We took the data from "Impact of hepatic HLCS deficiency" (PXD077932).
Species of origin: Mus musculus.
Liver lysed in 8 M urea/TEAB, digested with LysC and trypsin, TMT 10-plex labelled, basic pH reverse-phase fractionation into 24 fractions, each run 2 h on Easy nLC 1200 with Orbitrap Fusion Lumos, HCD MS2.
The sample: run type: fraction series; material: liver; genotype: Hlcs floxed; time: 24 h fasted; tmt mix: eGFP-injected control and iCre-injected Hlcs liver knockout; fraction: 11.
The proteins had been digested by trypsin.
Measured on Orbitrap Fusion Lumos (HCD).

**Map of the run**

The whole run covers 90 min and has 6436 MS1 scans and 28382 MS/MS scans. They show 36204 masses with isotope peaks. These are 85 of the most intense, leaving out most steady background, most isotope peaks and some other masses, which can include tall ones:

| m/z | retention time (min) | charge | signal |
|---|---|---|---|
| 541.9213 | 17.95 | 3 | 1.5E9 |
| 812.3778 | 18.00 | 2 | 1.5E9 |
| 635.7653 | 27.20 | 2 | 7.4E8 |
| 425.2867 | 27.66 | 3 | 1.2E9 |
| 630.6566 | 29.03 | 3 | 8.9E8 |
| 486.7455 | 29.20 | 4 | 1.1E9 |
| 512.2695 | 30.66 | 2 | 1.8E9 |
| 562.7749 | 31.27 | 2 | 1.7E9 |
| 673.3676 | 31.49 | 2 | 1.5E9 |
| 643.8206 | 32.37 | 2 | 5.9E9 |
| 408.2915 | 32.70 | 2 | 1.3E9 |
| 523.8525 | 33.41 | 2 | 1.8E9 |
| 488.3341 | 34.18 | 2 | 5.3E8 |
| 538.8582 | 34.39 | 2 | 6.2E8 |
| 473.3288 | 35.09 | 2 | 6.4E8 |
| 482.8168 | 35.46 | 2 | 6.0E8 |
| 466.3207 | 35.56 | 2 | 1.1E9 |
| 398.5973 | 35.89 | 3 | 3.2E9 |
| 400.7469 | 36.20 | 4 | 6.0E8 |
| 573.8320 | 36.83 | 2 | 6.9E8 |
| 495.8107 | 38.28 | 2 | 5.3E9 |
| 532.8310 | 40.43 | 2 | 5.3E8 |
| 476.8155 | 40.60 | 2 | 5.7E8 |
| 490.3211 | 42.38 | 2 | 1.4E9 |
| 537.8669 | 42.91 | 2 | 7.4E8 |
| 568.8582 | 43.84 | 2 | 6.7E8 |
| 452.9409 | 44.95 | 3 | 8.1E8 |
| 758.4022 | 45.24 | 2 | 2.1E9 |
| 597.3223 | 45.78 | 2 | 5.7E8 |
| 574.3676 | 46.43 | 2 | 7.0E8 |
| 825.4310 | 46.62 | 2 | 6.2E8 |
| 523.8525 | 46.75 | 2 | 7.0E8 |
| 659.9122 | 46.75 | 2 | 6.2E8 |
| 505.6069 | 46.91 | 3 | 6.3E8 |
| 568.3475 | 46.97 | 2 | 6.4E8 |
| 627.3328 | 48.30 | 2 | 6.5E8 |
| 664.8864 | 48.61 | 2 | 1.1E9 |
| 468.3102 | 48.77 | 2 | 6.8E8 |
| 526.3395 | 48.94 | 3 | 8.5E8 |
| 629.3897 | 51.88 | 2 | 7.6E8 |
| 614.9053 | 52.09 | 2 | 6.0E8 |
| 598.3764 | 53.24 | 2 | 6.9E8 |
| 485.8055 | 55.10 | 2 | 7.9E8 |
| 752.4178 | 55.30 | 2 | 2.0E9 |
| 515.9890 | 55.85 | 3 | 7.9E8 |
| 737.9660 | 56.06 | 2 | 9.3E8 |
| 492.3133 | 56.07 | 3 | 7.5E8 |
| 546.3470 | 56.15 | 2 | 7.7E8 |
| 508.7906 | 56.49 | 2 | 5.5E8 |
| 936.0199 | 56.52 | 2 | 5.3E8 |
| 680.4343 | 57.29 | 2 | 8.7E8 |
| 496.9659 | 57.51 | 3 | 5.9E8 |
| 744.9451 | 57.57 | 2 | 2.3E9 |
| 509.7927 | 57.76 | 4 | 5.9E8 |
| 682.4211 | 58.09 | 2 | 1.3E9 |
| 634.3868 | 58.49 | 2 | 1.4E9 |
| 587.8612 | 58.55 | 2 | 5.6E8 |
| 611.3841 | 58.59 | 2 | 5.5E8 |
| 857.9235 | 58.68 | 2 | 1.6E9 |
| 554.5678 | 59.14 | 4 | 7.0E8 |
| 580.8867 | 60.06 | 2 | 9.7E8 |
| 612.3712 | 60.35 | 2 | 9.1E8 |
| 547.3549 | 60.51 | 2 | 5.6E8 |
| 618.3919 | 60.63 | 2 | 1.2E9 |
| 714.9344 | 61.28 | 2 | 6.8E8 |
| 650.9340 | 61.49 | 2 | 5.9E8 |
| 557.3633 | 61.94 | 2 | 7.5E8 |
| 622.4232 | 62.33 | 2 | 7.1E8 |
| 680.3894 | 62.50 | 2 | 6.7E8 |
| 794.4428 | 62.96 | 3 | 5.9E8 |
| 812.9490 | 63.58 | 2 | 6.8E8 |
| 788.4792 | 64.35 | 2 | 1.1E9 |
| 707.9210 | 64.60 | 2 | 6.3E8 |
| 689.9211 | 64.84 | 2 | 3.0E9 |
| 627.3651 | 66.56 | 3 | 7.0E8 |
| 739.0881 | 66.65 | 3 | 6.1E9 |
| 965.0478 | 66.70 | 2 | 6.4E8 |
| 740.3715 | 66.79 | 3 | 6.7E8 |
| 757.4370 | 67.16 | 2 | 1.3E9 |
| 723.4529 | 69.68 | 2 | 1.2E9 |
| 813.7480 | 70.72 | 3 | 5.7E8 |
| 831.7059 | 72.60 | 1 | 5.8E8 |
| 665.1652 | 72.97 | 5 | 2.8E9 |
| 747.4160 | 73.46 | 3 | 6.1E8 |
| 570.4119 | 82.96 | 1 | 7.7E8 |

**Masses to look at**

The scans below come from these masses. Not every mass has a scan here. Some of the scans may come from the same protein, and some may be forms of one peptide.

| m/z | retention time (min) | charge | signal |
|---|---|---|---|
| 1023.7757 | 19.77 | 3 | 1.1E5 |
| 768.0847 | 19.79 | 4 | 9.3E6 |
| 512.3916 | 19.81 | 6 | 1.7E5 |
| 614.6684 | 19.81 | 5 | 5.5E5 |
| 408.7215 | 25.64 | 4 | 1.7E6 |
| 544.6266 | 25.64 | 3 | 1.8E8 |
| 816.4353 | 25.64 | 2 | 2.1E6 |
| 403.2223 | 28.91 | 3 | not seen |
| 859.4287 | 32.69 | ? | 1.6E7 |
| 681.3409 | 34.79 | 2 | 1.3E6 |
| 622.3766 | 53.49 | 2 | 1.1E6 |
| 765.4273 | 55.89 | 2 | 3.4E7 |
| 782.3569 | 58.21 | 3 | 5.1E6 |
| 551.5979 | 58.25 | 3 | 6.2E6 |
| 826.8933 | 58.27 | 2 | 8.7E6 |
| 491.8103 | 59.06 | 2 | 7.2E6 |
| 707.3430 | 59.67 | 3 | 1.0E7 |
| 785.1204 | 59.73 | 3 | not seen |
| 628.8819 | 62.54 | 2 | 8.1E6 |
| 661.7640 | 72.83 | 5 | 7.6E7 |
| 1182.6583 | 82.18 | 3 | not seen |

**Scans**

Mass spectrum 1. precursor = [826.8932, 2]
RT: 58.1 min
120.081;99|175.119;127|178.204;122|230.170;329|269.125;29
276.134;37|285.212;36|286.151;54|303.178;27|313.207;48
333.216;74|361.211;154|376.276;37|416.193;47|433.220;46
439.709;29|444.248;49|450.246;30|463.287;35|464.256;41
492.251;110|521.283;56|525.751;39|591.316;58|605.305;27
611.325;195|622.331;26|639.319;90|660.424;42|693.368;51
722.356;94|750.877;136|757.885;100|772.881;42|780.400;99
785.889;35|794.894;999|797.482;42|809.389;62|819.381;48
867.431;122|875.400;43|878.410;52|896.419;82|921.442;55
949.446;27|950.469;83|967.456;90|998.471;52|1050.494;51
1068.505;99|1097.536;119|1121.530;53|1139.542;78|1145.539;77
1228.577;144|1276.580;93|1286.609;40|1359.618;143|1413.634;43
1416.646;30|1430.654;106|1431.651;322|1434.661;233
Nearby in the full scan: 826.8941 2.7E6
Peptide: (tmt)-MMFM(ox)SSATAFQR (prob. 0.55) / (tmt)-MM(ox)FMSSATAFQR (prob. 0.25) / (tmt)-M(ox)MFMSSATAFQR (prob. 0.15)
Positional isomers that this scan does not fully resolve.
From: Microsomal glutathione S-transferase 1 (Mgst1, Q91VS7)
Fragment ions (top candidate):
794.894,parent-CH4SO++
230.170,whole tag
611.325,a3
361.211,b1
1228.577,y11-CH4SO
175.119,y1
867.431,y8
1097.536,y10-CH4SO
492.251,b2
120.081,F immonium
1068.505,b8-CH4SO
780.400,y7
722.356,b4-CH4SO
967.456,b7-CH4SO
639.319,b3
950.469,y9-CH4SO
896.419,b6-CH4SO
1139.542,b9-CH4SO
333.216,a1
809.389,b5-CH4SO
521.283,y4
286.151,y2-NH3
693.368,y6
433.220,y3-NH3
464.256,a2
1286.609,b10-CH4SO
450.246,y3
605.305,y5-NH3
303.178,y2
622.331,y5

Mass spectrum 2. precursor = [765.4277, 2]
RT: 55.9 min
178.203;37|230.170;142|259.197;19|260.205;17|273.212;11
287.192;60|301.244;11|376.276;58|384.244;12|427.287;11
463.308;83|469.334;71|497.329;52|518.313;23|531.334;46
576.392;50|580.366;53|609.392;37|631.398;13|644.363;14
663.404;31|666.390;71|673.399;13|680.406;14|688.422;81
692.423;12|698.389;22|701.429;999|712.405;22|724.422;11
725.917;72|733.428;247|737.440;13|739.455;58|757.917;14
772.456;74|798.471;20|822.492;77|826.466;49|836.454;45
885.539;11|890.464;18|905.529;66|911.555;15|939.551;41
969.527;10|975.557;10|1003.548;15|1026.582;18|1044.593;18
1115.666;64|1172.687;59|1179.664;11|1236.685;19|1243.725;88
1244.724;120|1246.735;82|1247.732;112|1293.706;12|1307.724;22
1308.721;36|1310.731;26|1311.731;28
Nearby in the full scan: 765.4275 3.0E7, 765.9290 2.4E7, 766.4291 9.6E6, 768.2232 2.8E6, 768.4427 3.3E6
Peptide: (tmt)-GPLM(ox)M(ox)YISK(tmt) (prob. 0.90)
From: Elongation factor 2 (Eef2, P58252)
Fragment ions:
733.428,parent-CH4SO++
230.170,whole tag
463.308,y2
822.492,y5-CH4SO
469.334,a3
287.192,b1
376.276,y1
739.455,y4
580.366,b4-CH4SO
497.329,b3
576.392,y3
259.197,a1
890.464,b6-CH4SO
1003.548,b7-CH4SO
644.363,b4
384.244,b2
1179.664,y8-CH4SO
969.527,y6-CH4SO

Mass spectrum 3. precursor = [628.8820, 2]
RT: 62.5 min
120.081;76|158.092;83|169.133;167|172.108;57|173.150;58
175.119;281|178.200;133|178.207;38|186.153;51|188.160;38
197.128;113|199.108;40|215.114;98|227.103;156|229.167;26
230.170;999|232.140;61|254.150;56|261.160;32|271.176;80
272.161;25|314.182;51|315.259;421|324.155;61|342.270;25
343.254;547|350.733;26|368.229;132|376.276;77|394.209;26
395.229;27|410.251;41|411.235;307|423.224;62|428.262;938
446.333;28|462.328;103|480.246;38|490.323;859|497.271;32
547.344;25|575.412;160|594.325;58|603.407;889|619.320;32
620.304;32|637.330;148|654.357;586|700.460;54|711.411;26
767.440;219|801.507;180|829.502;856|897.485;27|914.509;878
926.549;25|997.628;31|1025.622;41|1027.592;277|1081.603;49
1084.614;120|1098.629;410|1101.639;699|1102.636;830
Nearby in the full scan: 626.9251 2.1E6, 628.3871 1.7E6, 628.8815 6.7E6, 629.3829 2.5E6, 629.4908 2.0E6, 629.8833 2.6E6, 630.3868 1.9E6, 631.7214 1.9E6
Peptide: (tmt)-IFLPEPVGR (prob. 0.99)
From: Basigin (Bsg, P18572)
Fragment ions:
230.170,whole tag
428.262,y4
603.407,b3
914.509,y8
490.323,b2
829.502,b5
654.357,y6
343.254,b1
315.259,a1
411.235,y4-NH3
175.119,y1
767.440,y7
801.507,a5
169.133,int(PV-CO)
575.412,a3
227.103,int(PE)
637.330,y6-NH3
197.128,int(PV)
462.328,a2
215.114,y2-NH3
158.092,y1-NH3
120.081,F immonium
423.224,int(PEPV)
324.155,int(PEP)
232.140,y2
254.150,int(PVG)
700.460,b4
314.182,y3-NH3
410.251,y4-H2O
1025.622,b7
199.108,int(PE-CO)
480.246,int(PEPVG)
261.160,int(FL)
997.628,a7
897.485,y8-NH3
926.549,b6

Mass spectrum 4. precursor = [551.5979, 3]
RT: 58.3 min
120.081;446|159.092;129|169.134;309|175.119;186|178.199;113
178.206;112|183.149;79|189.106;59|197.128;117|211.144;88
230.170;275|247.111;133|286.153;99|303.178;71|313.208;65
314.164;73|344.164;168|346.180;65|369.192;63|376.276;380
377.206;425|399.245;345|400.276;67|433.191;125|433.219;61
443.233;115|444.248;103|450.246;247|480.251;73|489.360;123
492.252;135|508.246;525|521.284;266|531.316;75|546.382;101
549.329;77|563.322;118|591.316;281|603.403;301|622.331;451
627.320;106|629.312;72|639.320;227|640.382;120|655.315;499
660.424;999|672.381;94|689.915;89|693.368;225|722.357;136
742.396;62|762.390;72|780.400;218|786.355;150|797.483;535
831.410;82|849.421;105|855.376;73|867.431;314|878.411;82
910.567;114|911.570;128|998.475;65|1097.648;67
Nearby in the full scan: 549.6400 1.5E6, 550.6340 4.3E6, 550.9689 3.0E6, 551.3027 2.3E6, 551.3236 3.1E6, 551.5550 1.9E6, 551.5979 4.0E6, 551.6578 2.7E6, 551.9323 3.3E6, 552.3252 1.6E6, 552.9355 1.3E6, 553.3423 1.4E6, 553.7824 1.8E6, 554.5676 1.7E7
Peptide: (tmt)-M(ox)MFMSSATAFQR (prob. 0.98)
From: Microsomal glutathione S-transferase 1 (Mgst1, Q91VS7)
Fragment ions:
508.246,b2
655.315,b3
622.331,y5
120.081,F immonium
377.206,b1
867.431,y8
591.316,b3-CH4SO
230.170,whole tag
521.284,y4
450.246,y3
693.368,y6
780.400,y7
175.119,y1
786.355,b4
722.357,b4-CH4SO
627.320,a3
849.421,y8-H2O
444.248,b2-CH4SO
286.153,y2-NH3
480.251,a2
855.376,b5-H2O
762.390,y7-H2O
303.178,y2
998.475,y9
433.219,y3-NH3

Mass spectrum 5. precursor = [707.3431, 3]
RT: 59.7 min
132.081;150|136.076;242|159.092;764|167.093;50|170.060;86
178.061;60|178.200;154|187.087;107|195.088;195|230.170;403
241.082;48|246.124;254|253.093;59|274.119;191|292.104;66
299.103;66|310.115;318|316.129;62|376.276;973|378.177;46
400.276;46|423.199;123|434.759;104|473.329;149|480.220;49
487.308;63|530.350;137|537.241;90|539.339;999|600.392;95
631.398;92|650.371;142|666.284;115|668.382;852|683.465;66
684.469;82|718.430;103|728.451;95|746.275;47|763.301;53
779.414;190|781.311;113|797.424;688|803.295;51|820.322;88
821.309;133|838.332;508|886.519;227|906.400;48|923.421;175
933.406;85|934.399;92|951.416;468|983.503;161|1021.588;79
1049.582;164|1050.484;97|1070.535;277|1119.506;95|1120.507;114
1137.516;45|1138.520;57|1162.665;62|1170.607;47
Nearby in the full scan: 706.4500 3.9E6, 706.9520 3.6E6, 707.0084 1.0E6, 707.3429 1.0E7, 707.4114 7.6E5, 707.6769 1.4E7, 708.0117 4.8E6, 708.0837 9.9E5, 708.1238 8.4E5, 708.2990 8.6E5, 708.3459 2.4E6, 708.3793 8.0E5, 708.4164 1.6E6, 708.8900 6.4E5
Peptide: GHDLNEDGLVSWEEYK(tmt) (prob. 0.99)
From: Calumenin (Calu, O35887)
Fragment ions:
539.339,y2
376.276,y1
668.382,y3
159.092,W immonium
797.424,y4
838.332,b8
951.416,b9
230.170,whole tag
310.115,b3
1070.535,y6
246.124,int(SW-CO)
136.076,Y immonium
195.088,b2
274.119,int(SW)
779.414,y4-H2O
923.421,a9
983.503,y5
650.371,y3-H2O
821.309,b8-NH3
423.199,b4
666.284,b6
1120.507,b11-H2O isotope
781.311,b7
1050.484,b10
1119.506,b11-H2O
537.241,b5
820.322,b8-H2O
933.406,b9-H2O
292.104,b3-H2O
316.129,int(WE)
253.093,int(HD)
1138.520,b11 isotope
763.301,b7-H2O
167.093,a2
480.220,int(HDLN)
1137.516,b11

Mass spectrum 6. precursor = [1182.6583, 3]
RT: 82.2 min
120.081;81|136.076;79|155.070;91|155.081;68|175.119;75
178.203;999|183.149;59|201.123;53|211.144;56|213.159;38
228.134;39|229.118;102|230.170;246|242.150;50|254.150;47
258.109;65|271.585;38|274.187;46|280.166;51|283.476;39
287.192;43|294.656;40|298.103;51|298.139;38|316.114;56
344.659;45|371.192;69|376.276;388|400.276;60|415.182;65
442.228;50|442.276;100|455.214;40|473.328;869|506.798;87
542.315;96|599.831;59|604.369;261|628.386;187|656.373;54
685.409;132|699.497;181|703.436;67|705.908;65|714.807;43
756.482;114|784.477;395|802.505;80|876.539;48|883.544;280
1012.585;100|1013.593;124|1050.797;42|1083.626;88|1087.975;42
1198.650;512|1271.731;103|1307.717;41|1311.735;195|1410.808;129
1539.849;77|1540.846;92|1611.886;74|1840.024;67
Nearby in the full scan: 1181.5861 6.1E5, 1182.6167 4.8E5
Peptide: (tmt)-GLIDGVVEADLVEALQEFGPISYVVVMPK(tmt) (prob. 0.99)
From: Heterogeneous nuclear ribonucleoprotein L (Hnrnpl, Q8R081)
Fragment ions:
473.328,y2
1198.650,b10
784.477,b6
376.276,y1
883.544,b7
604.369,y3
230.170,whole tag
1311.735,b11
628.386,b4
685.409,b5
1410.808,b12
1013.593,b8 isotope
756.482,a6
229.118,int(ID)
1012.585,b8
1540.846,b13 isotope
1083.626,b9
120.081,F immonium
802.505,y5
136.076,Y immonium
1539.849,b13
371.192,int(LQE)
155.081,int(GP)
703.436,y4
415.182,int(VEAD)
258.109,int(QE)
400.276,b2
183.149,int(PI-CO)
211.144,int(PI)
316.114,int(EAD)
201.123,int(IS)
298.103,int(EAD-H2O)
442.228,int(EALQ)
242.150,int(LQ)
287.192,b1
213.159,int(LV)

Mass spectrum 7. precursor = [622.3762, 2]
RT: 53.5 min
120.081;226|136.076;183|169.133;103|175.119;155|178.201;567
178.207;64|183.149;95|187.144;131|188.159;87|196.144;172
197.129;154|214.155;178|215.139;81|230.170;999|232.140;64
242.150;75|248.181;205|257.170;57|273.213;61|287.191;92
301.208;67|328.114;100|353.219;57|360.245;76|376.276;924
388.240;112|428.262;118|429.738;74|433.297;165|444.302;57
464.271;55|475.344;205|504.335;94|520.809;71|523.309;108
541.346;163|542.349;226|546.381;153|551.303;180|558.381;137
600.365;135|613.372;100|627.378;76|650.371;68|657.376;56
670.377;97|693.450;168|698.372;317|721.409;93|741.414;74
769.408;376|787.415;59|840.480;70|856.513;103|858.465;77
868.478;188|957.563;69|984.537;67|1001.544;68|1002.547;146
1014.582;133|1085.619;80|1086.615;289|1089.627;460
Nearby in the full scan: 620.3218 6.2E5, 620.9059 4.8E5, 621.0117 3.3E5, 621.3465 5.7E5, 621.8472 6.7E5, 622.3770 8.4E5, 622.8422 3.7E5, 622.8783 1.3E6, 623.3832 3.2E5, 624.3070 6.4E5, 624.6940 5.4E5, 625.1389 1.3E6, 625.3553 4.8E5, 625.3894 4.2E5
Peptide: (tmt)-GTYFAVK(tmt) (prob. 0.99)
From: Protein mono-ADP-ribosyltransferase PARP14 (Parp14, Q2EMV9)
Fragment ions:
230.170,whole tag
376.276,y1
769.408,b5
698.372,b4
120.081,F immonium
475.344,y2
868.478,b6
136.076,Y immonium
551.303,b3
693.450,y4
546.381,y3
388.240,b2
523.309,a3
856.513,y5
613.372,parent-H2O++
670.377,a4
287.191,b1
360.245,a2
741.414,a5
840.480,a6
957.563,y6

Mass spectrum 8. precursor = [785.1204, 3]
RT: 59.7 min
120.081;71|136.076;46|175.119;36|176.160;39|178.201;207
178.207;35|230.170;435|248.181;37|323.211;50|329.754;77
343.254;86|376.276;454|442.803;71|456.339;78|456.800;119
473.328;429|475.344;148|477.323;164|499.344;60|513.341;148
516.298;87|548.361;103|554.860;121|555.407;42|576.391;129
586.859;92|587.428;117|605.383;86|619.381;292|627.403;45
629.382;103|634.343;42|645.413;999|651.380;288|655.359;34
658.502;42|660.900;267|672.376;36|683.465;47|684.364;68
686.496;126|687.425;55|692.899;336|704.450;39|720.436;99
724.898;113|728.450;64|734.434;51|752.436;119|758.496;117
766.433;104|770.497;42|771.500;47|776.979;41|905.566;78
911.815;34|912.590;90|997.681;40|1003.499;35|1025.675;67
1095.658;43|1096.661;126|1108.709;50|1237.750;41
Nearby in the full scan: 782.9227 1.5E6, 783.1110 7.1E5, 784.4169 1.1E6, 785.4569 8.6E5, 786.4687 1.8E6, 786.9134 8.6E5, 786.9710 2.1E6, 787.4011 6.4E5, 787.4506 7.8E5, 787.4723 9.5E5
Peptide: (tmt)-K(tmt)VPELM(ox)EM(ox)FLPATK(tmt) (prob. 0.99)
From: AP-1 complex subunit gamma-1 (Ap1g1, P22892)
Fragment ions:
645.413,y4
376.276,y1
230.170,whole tag
651.380,b7++
477.323,y2
513.341,b5++
686.496,b2
456.800,b4++
758.496,y5
587.428,b1
724.898,b8++
548.361,y3
586.859,b6++
912.590,b4
905.566,y6
120.081,F immonium
1025.675,b5
323.211,y4++
1108.709,b6-CH4SO
627.403,y4-H2O
658.502,a2
1237.750,b7-CH4SO
997.681,a5

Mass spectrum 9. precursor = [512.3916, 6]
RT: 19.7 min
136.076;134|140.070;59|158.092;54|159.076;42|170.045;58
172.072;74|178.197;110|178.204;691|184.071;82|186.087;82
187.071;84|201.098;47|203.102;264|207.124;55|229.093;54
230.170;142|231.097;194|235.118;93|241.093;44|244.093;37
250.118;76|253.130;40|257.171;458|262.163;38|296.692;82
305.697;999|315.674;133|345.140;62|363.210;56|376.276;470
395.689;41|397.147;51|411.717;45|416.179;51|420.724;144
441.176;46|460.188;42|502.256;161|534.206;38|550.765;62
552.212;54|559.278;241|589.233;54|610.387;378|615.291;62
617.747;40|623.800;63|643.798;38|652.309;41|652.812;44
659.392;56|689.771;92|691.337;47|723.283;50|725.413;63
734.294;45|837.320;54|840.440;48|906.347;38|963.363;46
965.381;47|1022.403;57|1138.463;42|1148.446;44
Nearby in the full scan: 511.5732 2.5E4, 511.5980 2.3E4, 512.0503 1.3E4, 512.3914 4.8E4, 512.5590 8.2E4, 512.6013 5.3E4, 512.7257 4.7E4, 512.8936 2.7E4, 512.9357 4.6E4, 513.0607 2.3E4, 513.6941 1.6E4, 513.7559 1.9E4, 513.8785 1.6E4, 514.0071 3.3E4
Peptide: TENAGDQHGGGGGGGSGAAGGGGGENYDDPHK(tmt) (prob. 0.90)
From: Heterogeneous nuclear ribonucleoprotein L (Hnrnpl, Q8R081)
Fragment ions:
305.697,y3++
376.276,y1
257.171,y2++
610.387,y3
203.102,a2
559.278,y7++
231.097,b2
502.256,y6++
420.724,y5++
230.170,whole tag
136.076,Y immonium
235.118,int(PH)
689.771,b17-H2O++
187.071,int(GE)
186.087,int(NA)
172.072,int(GGG)
725.413,y4
623.800,y8++
550.765,y7-NH3++
615.291,y8-NH3++
345.140,b3
363.210,y4++
207.124,int(PH-CO)
589.233,b14-H2O++
229.093,int(GGGG)
158.092,int(NA-CO)
416.179,b4
840.440,y5
734.294,b18++
411.717,y5-H2O++
652.812,y9++ isotope
159.076,int(GE-CO)
652.309,y9++
617.747,b15-H2O++
643.798,y9-NH3++
244.093,int(EN)

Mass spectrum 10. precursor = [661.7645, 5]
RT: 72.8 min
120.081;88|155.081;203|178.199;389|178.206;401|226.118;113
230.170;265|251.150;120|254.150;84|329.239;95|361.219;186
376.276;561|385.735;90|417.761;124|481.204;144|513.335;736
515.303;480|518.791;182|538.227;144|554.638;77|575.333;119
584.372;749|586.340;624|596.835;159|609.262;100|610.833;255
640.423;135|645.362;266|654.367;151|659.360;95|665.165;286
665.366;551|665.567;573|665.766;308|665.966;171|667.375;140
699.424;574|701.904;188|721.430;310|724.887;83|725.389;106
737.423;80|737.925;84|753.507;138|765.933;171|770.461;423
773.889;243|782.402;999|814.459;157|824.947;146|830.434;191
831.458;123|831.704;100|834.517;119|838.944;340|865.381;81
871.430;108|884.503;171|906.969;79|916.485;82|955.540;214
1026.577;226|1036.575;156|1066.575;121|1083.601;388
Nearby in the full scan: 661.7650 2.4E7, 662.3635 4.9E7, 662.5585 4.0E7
Peptide: unknown

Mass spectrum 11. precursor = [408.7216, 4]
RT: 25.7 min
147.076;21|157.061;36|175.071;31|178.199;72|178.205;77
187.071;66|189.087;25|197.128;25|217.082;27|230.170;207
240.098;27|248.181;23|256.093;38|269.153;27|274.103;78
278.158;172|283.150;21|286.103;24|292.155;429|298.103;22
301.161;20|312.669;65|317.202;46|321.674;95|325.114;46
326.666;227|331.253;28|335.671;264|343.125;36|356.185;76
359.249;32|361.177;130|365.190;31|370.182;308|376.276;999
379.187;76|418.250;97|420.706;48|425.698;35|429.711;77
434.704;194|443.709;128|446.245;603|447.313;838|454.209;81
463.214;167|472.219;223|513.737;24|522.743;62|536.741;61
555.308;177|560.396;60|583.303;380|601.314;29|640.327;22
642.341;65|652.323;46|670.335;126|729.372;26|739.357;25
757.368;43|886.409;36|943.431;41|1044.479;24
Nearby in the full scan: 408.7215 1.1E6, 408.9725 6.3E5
Peptide: (tmt)-SEHSSEGELAK(tmt) (prob. 0.99)
From: Basigin (Bsg, P18572)
Fragment ions:
376.276,y1
447.313,y2
446.245,b2
292.155,b3++
583.303,b3
370.182,b5-H2O++
335.671,b4++
326.666,b4-H2O++
472.219,b7++
230.170,whole tag
434.704,b6-H2O++
555.308,a3
463.214,b7-H2O++
443.709,b6++
670.335,b4
418.250,a2
274.103,int(SEG)
379.187,b5++
187.071,int(EG)
642.341,a4
536.741,b8++
560.396,y3
652.323,b4-H2O
317.202,b1
757.368,b5
943.431,b7
256.093,int(SEG-H2O)
157.061,int(SS-H2O)
886.409,b6
359.249,y1-NH3
175.071,int(SS)
217.082,int(SE)
729.372,a5
739.357,b5-H2O
189.087,int(SE-CO)
283.150,b3-H2O++
147.076,int(SS-CO)

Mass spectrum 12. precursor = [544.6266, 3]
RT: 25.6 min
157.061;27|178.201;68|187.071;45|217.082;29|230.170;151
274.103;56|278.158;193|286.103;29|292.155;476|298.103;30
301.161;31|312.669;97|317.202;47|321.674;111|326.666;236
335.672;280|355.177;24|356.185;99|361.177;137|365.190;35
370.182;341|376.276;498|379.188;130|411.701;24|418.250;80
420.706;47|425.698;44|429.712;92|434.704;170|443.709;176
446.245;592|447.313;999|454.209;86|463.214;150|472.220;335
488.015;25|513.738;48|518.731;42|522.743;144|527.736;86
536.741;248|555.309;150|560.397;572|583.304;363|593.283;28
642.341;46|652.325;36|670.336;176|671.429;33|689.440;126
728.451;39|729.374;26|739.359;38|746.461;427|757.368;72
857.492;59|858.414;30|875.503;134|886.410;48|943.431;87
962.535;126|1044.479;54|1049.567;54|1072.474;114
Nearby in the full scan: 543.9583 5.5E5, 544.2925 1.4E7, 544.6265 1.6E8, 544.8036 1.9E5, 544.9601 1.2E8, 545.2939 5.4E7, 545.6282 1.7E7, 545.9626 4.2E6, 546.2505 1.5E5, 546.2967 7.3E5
The same neutral mass as scan 11, at another charge and at about the same time. Shared peaks include scan 11's b6, b6++, b7, b7++, b8++, y1, y2 and y3.
Peptide: (tmt)-SEHSSEGELAK(tmt) (prob. 0.99)
From: Basigin (Bsg, P18572)
Fragment ions:
447.313,y2
446.245,b2
560.397,y3
376.276,y1
292.155,b3++
746.461,y5
583.304,b3
370.182,b5-H2O++
472.220,b7++
335.672,b4++
536.741,b8++
326.666,b4-H2O++
443.709,b6++
670.336,b4
434.704,b6-H2O++
230.170,whole tag
555.309,a3
463.214,b7-H2O++
875.503,y6
379.188,b5++
962.535,y7
689.440,y4
1072.474,b8
943.431,b7
527.736,b8-H2O++
418.250,a2
757.368,b5
857.492,y6-H2O
274.103,int(SEG)
1049.567,y8
1044.479,a8
886.410,b6
317.202,b1
642.341,a4
187.071,int(EG)
728.451,y5-H2O
739.359,b5-H2O
652.325,b4-H2O
671.429,y4-H2O
858.414,a6
217.082,int(SE)
593.283,b9++
729.374,a5

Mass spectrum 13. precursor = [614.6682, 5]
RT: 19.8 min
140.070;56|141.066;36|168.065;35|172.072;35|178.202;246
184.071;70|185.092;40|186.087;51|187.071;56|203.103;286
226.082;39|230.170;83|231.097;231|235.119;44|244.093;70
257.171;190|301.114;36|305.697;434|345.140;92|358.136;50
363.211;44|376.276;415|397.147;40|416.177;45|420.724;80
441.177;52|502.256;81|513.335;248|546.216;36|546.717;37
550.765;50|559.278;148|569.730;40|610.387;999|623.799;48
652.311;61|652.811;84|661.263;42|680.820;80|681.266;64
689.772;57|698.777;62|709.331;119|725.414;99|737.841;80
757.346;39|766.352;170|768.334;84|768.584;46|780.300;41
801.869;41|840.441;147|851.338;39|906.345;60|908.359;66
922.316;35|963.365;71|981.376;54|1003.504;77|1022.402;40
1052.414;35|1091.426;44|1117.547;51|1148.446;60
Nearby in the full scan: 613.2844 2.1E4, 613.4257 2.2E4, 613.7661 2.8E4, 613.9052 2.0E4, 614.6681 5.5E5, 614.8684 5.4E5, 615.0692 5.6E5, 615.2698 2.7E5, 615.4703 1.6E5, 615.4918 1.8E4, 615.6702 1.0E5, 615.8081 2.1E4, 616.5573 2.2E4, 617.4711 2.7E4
The same neutral mass as scan 9, at another charge and at about the same time. The peaks in common include that scan's y4, y4++, y5, y5++, y6++, y7++, y8++ and y9++.
Peptide: TENAGDQHGGGGGGGSGAAGGGGGENYDDPHK(tmt) (prob. 0.99)
From: Heterogeneous nuclear ribonucleoprotein L (Hnrnpl, Q8R081)
Fragment ions:
610.387,y3
305.697,y3++
376.276,y1
203.103,a2
513.335,y2
231.097,b2
257.171,y2++
766.352,y13++
559.278,y7++
840.441,y5
709.331,y11++
725.414,y4
345.140,b3
652.811,y9++ isotope
230.170,whole tag
502.256,y6++
420.724,y5++
737.841,y12++
680.820,y10++
1003.504,y6
244.093,int(EN)
698.777,b17++
652.311,y9++
689.772,b17-H2O++
187.071,int(GE)
1117.547,y7
186.087,int(NA)
550.765,y7-NH3++
358.136,int(NAGD)
623.799,y8++
416.177,b4
235.119,int(PH)
363.211,y4++
661.263,b16-H2O++
801.869,y14++
569.730,b13++
757.346,y13-H2O++
226.082,int(EN-H2O)
301.114,int(GDQ)
172.072,int(GGG)

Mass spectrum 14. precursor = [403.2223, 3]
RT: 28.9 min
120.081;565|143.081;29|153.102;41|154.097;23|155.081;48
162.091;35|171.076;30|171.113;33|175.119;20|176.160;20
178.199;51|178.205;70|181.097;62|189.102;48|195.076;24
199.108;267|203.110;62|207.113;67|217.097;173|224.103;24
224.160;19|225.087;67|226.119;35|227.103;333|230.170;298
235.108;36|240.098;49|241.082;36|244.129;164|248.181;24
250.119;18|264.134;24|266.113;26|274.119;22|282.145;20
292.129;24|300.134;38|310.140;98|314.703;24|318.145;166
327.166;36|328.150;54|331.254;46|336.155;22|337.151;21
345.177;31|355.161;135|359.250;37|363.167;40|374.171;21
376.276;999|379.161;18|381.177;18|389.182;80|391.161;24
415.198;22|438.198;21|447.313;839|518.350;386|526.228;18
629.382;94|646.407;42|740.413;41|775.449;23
Peptide: FSTPEQAAK(tmt) (prob. 0.99)
From: Heterogeneous nuclear ribonucleoprotein L (Hnrnpl, Q8R081)
Fragment ions:
376.276,y1
447.313,y2
120.081,F immonium
518.350,y3
227.103,int(PE)
230.170,whole tag
199.108,int(TP)
217.097,b2-H2O
318.145,b3-H2O
355.161,int(PEQ)
310.140,int(TPE-H2O)
629.382,y4-NH3
207.113,a2
181.097,int(TP-H2O)
328.150,int(TPE)
646.407,y4
359.250,y1-NH3
235.108,b2
171.113,int(TP-CO)
143.081,int(AA)
775.449,y5
415.198,b4-H2O
336.155,b3
337.151,int(PEQ-H2O)
224.160,y2++

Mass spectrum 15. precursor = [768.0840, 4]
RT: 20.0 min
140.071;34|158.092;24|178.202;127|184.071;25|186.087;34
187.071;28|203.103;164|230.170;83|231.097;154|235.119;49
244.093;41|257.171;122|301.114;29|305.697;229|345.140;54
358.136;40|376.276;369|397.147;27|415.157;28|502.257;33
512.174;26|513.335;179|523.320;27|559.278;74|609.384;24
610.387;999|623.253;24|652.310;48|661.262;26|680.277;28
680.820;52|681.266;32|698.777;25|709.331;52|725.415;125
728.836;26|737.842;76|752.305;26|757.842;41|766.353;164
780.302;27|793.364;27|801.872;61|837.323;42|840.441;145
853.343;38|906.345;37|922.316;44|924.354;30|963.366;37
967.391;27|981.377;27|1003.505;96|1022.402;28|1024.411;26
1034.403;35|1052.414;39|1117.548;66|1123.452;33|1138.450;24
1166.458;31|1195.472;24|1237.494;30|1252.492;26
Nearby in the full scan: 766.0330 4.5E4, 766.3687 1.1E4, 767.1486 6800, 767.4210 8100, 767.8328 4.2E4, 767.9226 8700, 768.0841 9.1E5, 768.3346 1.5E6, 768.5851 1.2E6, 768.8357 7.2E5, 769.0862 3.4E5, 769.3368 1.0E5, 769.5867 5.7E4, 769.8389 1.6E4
The same neutral mass as scan 9, at another charge and at about the same time. The peaks in common include scan 9's y2++, y3, y3++, y4, y5, y6++, y7++ and y9++.
Peptide: TENAGDQHGGGGGGGSGAAGGGGGENYDDPHK(tmt) (prob. 0.99)
From: Heterogeneous nuclear ribonucleoprotein L (Hnrnpl, Q8R081)
Fragment ions:
610.387,y3
376.276,y1
305.697,y3++
513.335,y2
203.103,a2
766.353,y13++
231.097,b2
840.441,y5
725.415,y4
257.171,y2++
1003.505,y6
230.170,whole tag
737.842,y12++
559.278,y7++
1117.548,y7
801.872,y14++
345.140,b3
680.820,y10++
709.331,y11++
235.119,int(PH)
652.310,y9++
244.093,int(EN)
757.842,y13-NH3++
358.136,int(NAGD)
853.343,b8
186.087,int(NA)
502.257,y6++
301.114,int(GDQ)
187.071,int(GE)
793.364,y14-NH3++
967.391,b10
661.262,b16-H2O++
1024.411,b11
728.836,y12-H2O++
1252.492,b15
698.777,b17++
1138.450,b13
1195.472,b14
158.092,int(NA-CO)

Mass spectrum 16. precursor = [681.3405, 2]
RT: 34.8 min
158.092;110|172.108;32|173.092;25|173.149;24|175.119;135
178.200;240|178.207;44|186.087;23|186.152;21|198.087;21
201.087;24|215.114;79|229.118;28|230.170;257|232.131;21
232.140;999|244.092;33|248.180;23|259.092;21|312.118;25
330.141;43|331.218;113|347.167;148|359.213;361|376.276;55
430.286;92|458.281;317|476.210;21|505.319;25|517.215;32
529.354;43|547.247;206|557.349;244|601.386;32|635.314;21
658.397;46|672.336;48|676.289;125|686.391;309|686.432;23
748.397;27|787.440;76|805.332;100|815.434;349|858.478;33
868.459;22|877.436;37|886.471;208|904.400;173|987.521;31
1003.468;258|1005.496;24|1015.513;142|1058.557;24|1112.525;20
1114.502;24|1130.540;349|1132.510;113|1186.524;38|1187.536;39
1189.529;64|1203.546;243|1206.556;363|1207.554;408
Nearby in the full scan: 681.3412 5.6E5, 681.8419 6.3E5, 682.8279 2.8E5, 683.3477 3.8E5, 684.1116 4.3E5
Peptide: (tmt)-EVVEEAEN(deam)GR (prob. 0.99)
From: Prothymosin alpha (Ptma, P26350)
Fragment ions:
232.140,y2
359.213,b1
815.434,b5
1130.540,b8
458.281,b2
686.391,b4
1003.468,y9
230.170,whole tag
557.349,b3
886.471,b6
547.247,y5
904.400,y8
347.167,y3
1015.513,b7
175.119,y1
676.289,y6
331.218,a1
158.092,y1-NH3
805.332,y7
430.286,a2
215.114,y2-NH3
787.440,a5
672.336,parent-H2O++
658.397,a4
529.354,a3
330.141,y3-NH3
858.478,a6
987.521,a7
229.118,int(VE)
173.092,int(EA-CO)
201.087,int(EA)
868.459,b6-H2O
476.210,y4
259.092,int(EE)
1112.525,b8-H2O

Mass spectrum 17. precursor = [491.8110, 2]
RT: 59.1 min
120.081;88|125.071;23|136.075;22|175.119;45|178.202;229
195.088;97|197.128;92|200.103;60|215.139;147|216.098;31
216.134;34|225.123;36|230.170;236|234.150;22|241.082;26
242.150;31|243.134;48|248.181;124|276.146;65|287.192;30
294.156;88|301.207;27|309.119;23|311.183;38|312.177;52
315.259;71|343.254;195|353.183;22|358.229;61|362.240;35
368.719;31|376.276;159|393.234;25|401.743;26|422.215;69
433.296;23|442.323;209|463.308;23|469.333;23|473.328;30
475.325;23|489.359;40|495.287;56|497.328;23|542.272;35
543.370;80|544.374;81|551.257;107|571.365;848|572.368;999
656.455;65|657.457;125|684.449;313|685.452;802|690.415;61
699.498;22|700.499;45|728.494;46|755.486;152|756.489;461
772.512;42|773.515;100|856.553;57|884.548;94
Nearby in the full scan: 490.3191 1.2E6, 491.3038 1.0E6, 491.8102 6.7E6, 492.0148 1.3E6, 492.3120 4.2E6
Peptide: (ac)-SVPLAPK(tmt) (prob. 0.50)
From: Microtubule-associated tumor suppressor candidate 2 homolog (Mtus2, Q3UHD3), if the peptide is right
Fragment ions:
230.170,whole tag
376.276,y1
657.457,y4
544.374,y3
473.328,y2

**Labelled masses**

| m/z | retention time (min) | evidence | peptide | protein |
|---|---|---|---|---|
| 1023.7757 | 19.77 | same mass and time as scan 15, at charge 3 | TENAGDQHGGGGGGGSGAAGGGGGENYDDPHK(tmt) | Hnrnpl |
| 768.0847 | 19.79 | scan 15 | TENAGDQHGGGGGGGSGAAGGGGGENYDDPHK(tmt) | Hnrnpl |
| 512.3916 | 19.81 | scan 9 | TENAGDQHGGGGGGGSGAAGGGGGENYDDPHK(tmt) | Hnrnpl |
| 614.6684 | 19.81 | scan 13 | TENAGDQHGGGGGGGSGAAGGGGGENYDDPHK(tmt) | Hnrnpl |
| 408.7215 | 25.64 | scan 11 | (tmt)-SEHSSEGELAK(tmt) | Bsg |
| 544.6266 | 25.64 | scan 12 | (tmt)-SEHSSEGELAK(tmt) | Bsg |
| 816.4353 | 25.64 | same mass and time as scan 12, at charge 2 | (tmt)-SEHSSEGELAK(tmt) | Bsg |
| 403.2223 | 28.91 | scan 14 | FSTPEQAAK(tmt) | Hnrnpl |
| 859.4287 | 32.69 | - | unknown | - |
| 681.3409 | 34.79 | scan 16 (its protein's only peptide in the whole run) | (tmt)-EVVEEAEN(deam)GR | Ptma (rests on one peptide) |
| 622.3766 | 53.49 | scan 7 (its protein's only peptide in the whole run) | (tmt)-GTYFAVK(tmt) | Parp14 (rests on one peptide) |
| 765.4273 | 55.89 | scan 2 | (tmt)-GPLM(ox)M(ox)YISK(tmt) | Eef2 |
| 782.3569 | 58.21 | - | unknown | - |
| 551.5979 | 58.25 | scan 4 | (tmt)-M(ox)MFMSSATAFQR | Mgst1 |
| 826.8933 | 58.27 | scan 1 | (tmt)-MMFM(ox)SSATAFQR (site uncertain) | Mgst1 |
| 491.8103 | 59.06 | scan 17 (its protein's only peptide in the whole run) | (ac)-SVPLAPK(tmt) (uncertain) | Mtus2, if the peptide is right (rests on one peptide) |
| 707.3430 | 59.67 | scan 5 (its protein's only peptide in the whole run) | GHDLNEDGLVSWEEYK(tmt) | Calu (rests on one peptide) |
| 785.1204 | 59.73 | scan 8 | (tmt)-K(tmt)VPELM(ox)EM(ox)FLPATK(tmt) | Ap1g1 |
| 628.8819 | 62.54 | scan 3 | (tmt)-IFLPEPVGR | Bsg |
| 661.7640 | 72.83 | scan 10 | unknown | - |
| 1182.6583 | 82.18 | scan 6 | (tmt)-GLIDGVVEADLVEALQEFGPISYVVVMPK(tmt) | Hnrnpl |

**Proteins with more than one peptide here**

- Scans 3, 11 and 12: 2 peptides of Basigin (Bsg, P18572). These scans cover residues 204-212 and 229-239 of its 389 residues.
- Scans 6, 9, 13, 14 and 15: 3 peptides of Heterogeneous nuclear ribonucleoprotein L (Hnrnpl, Q8R081). These scans cover residues 63-94, 105-133 and 482-490 of its 586 residues.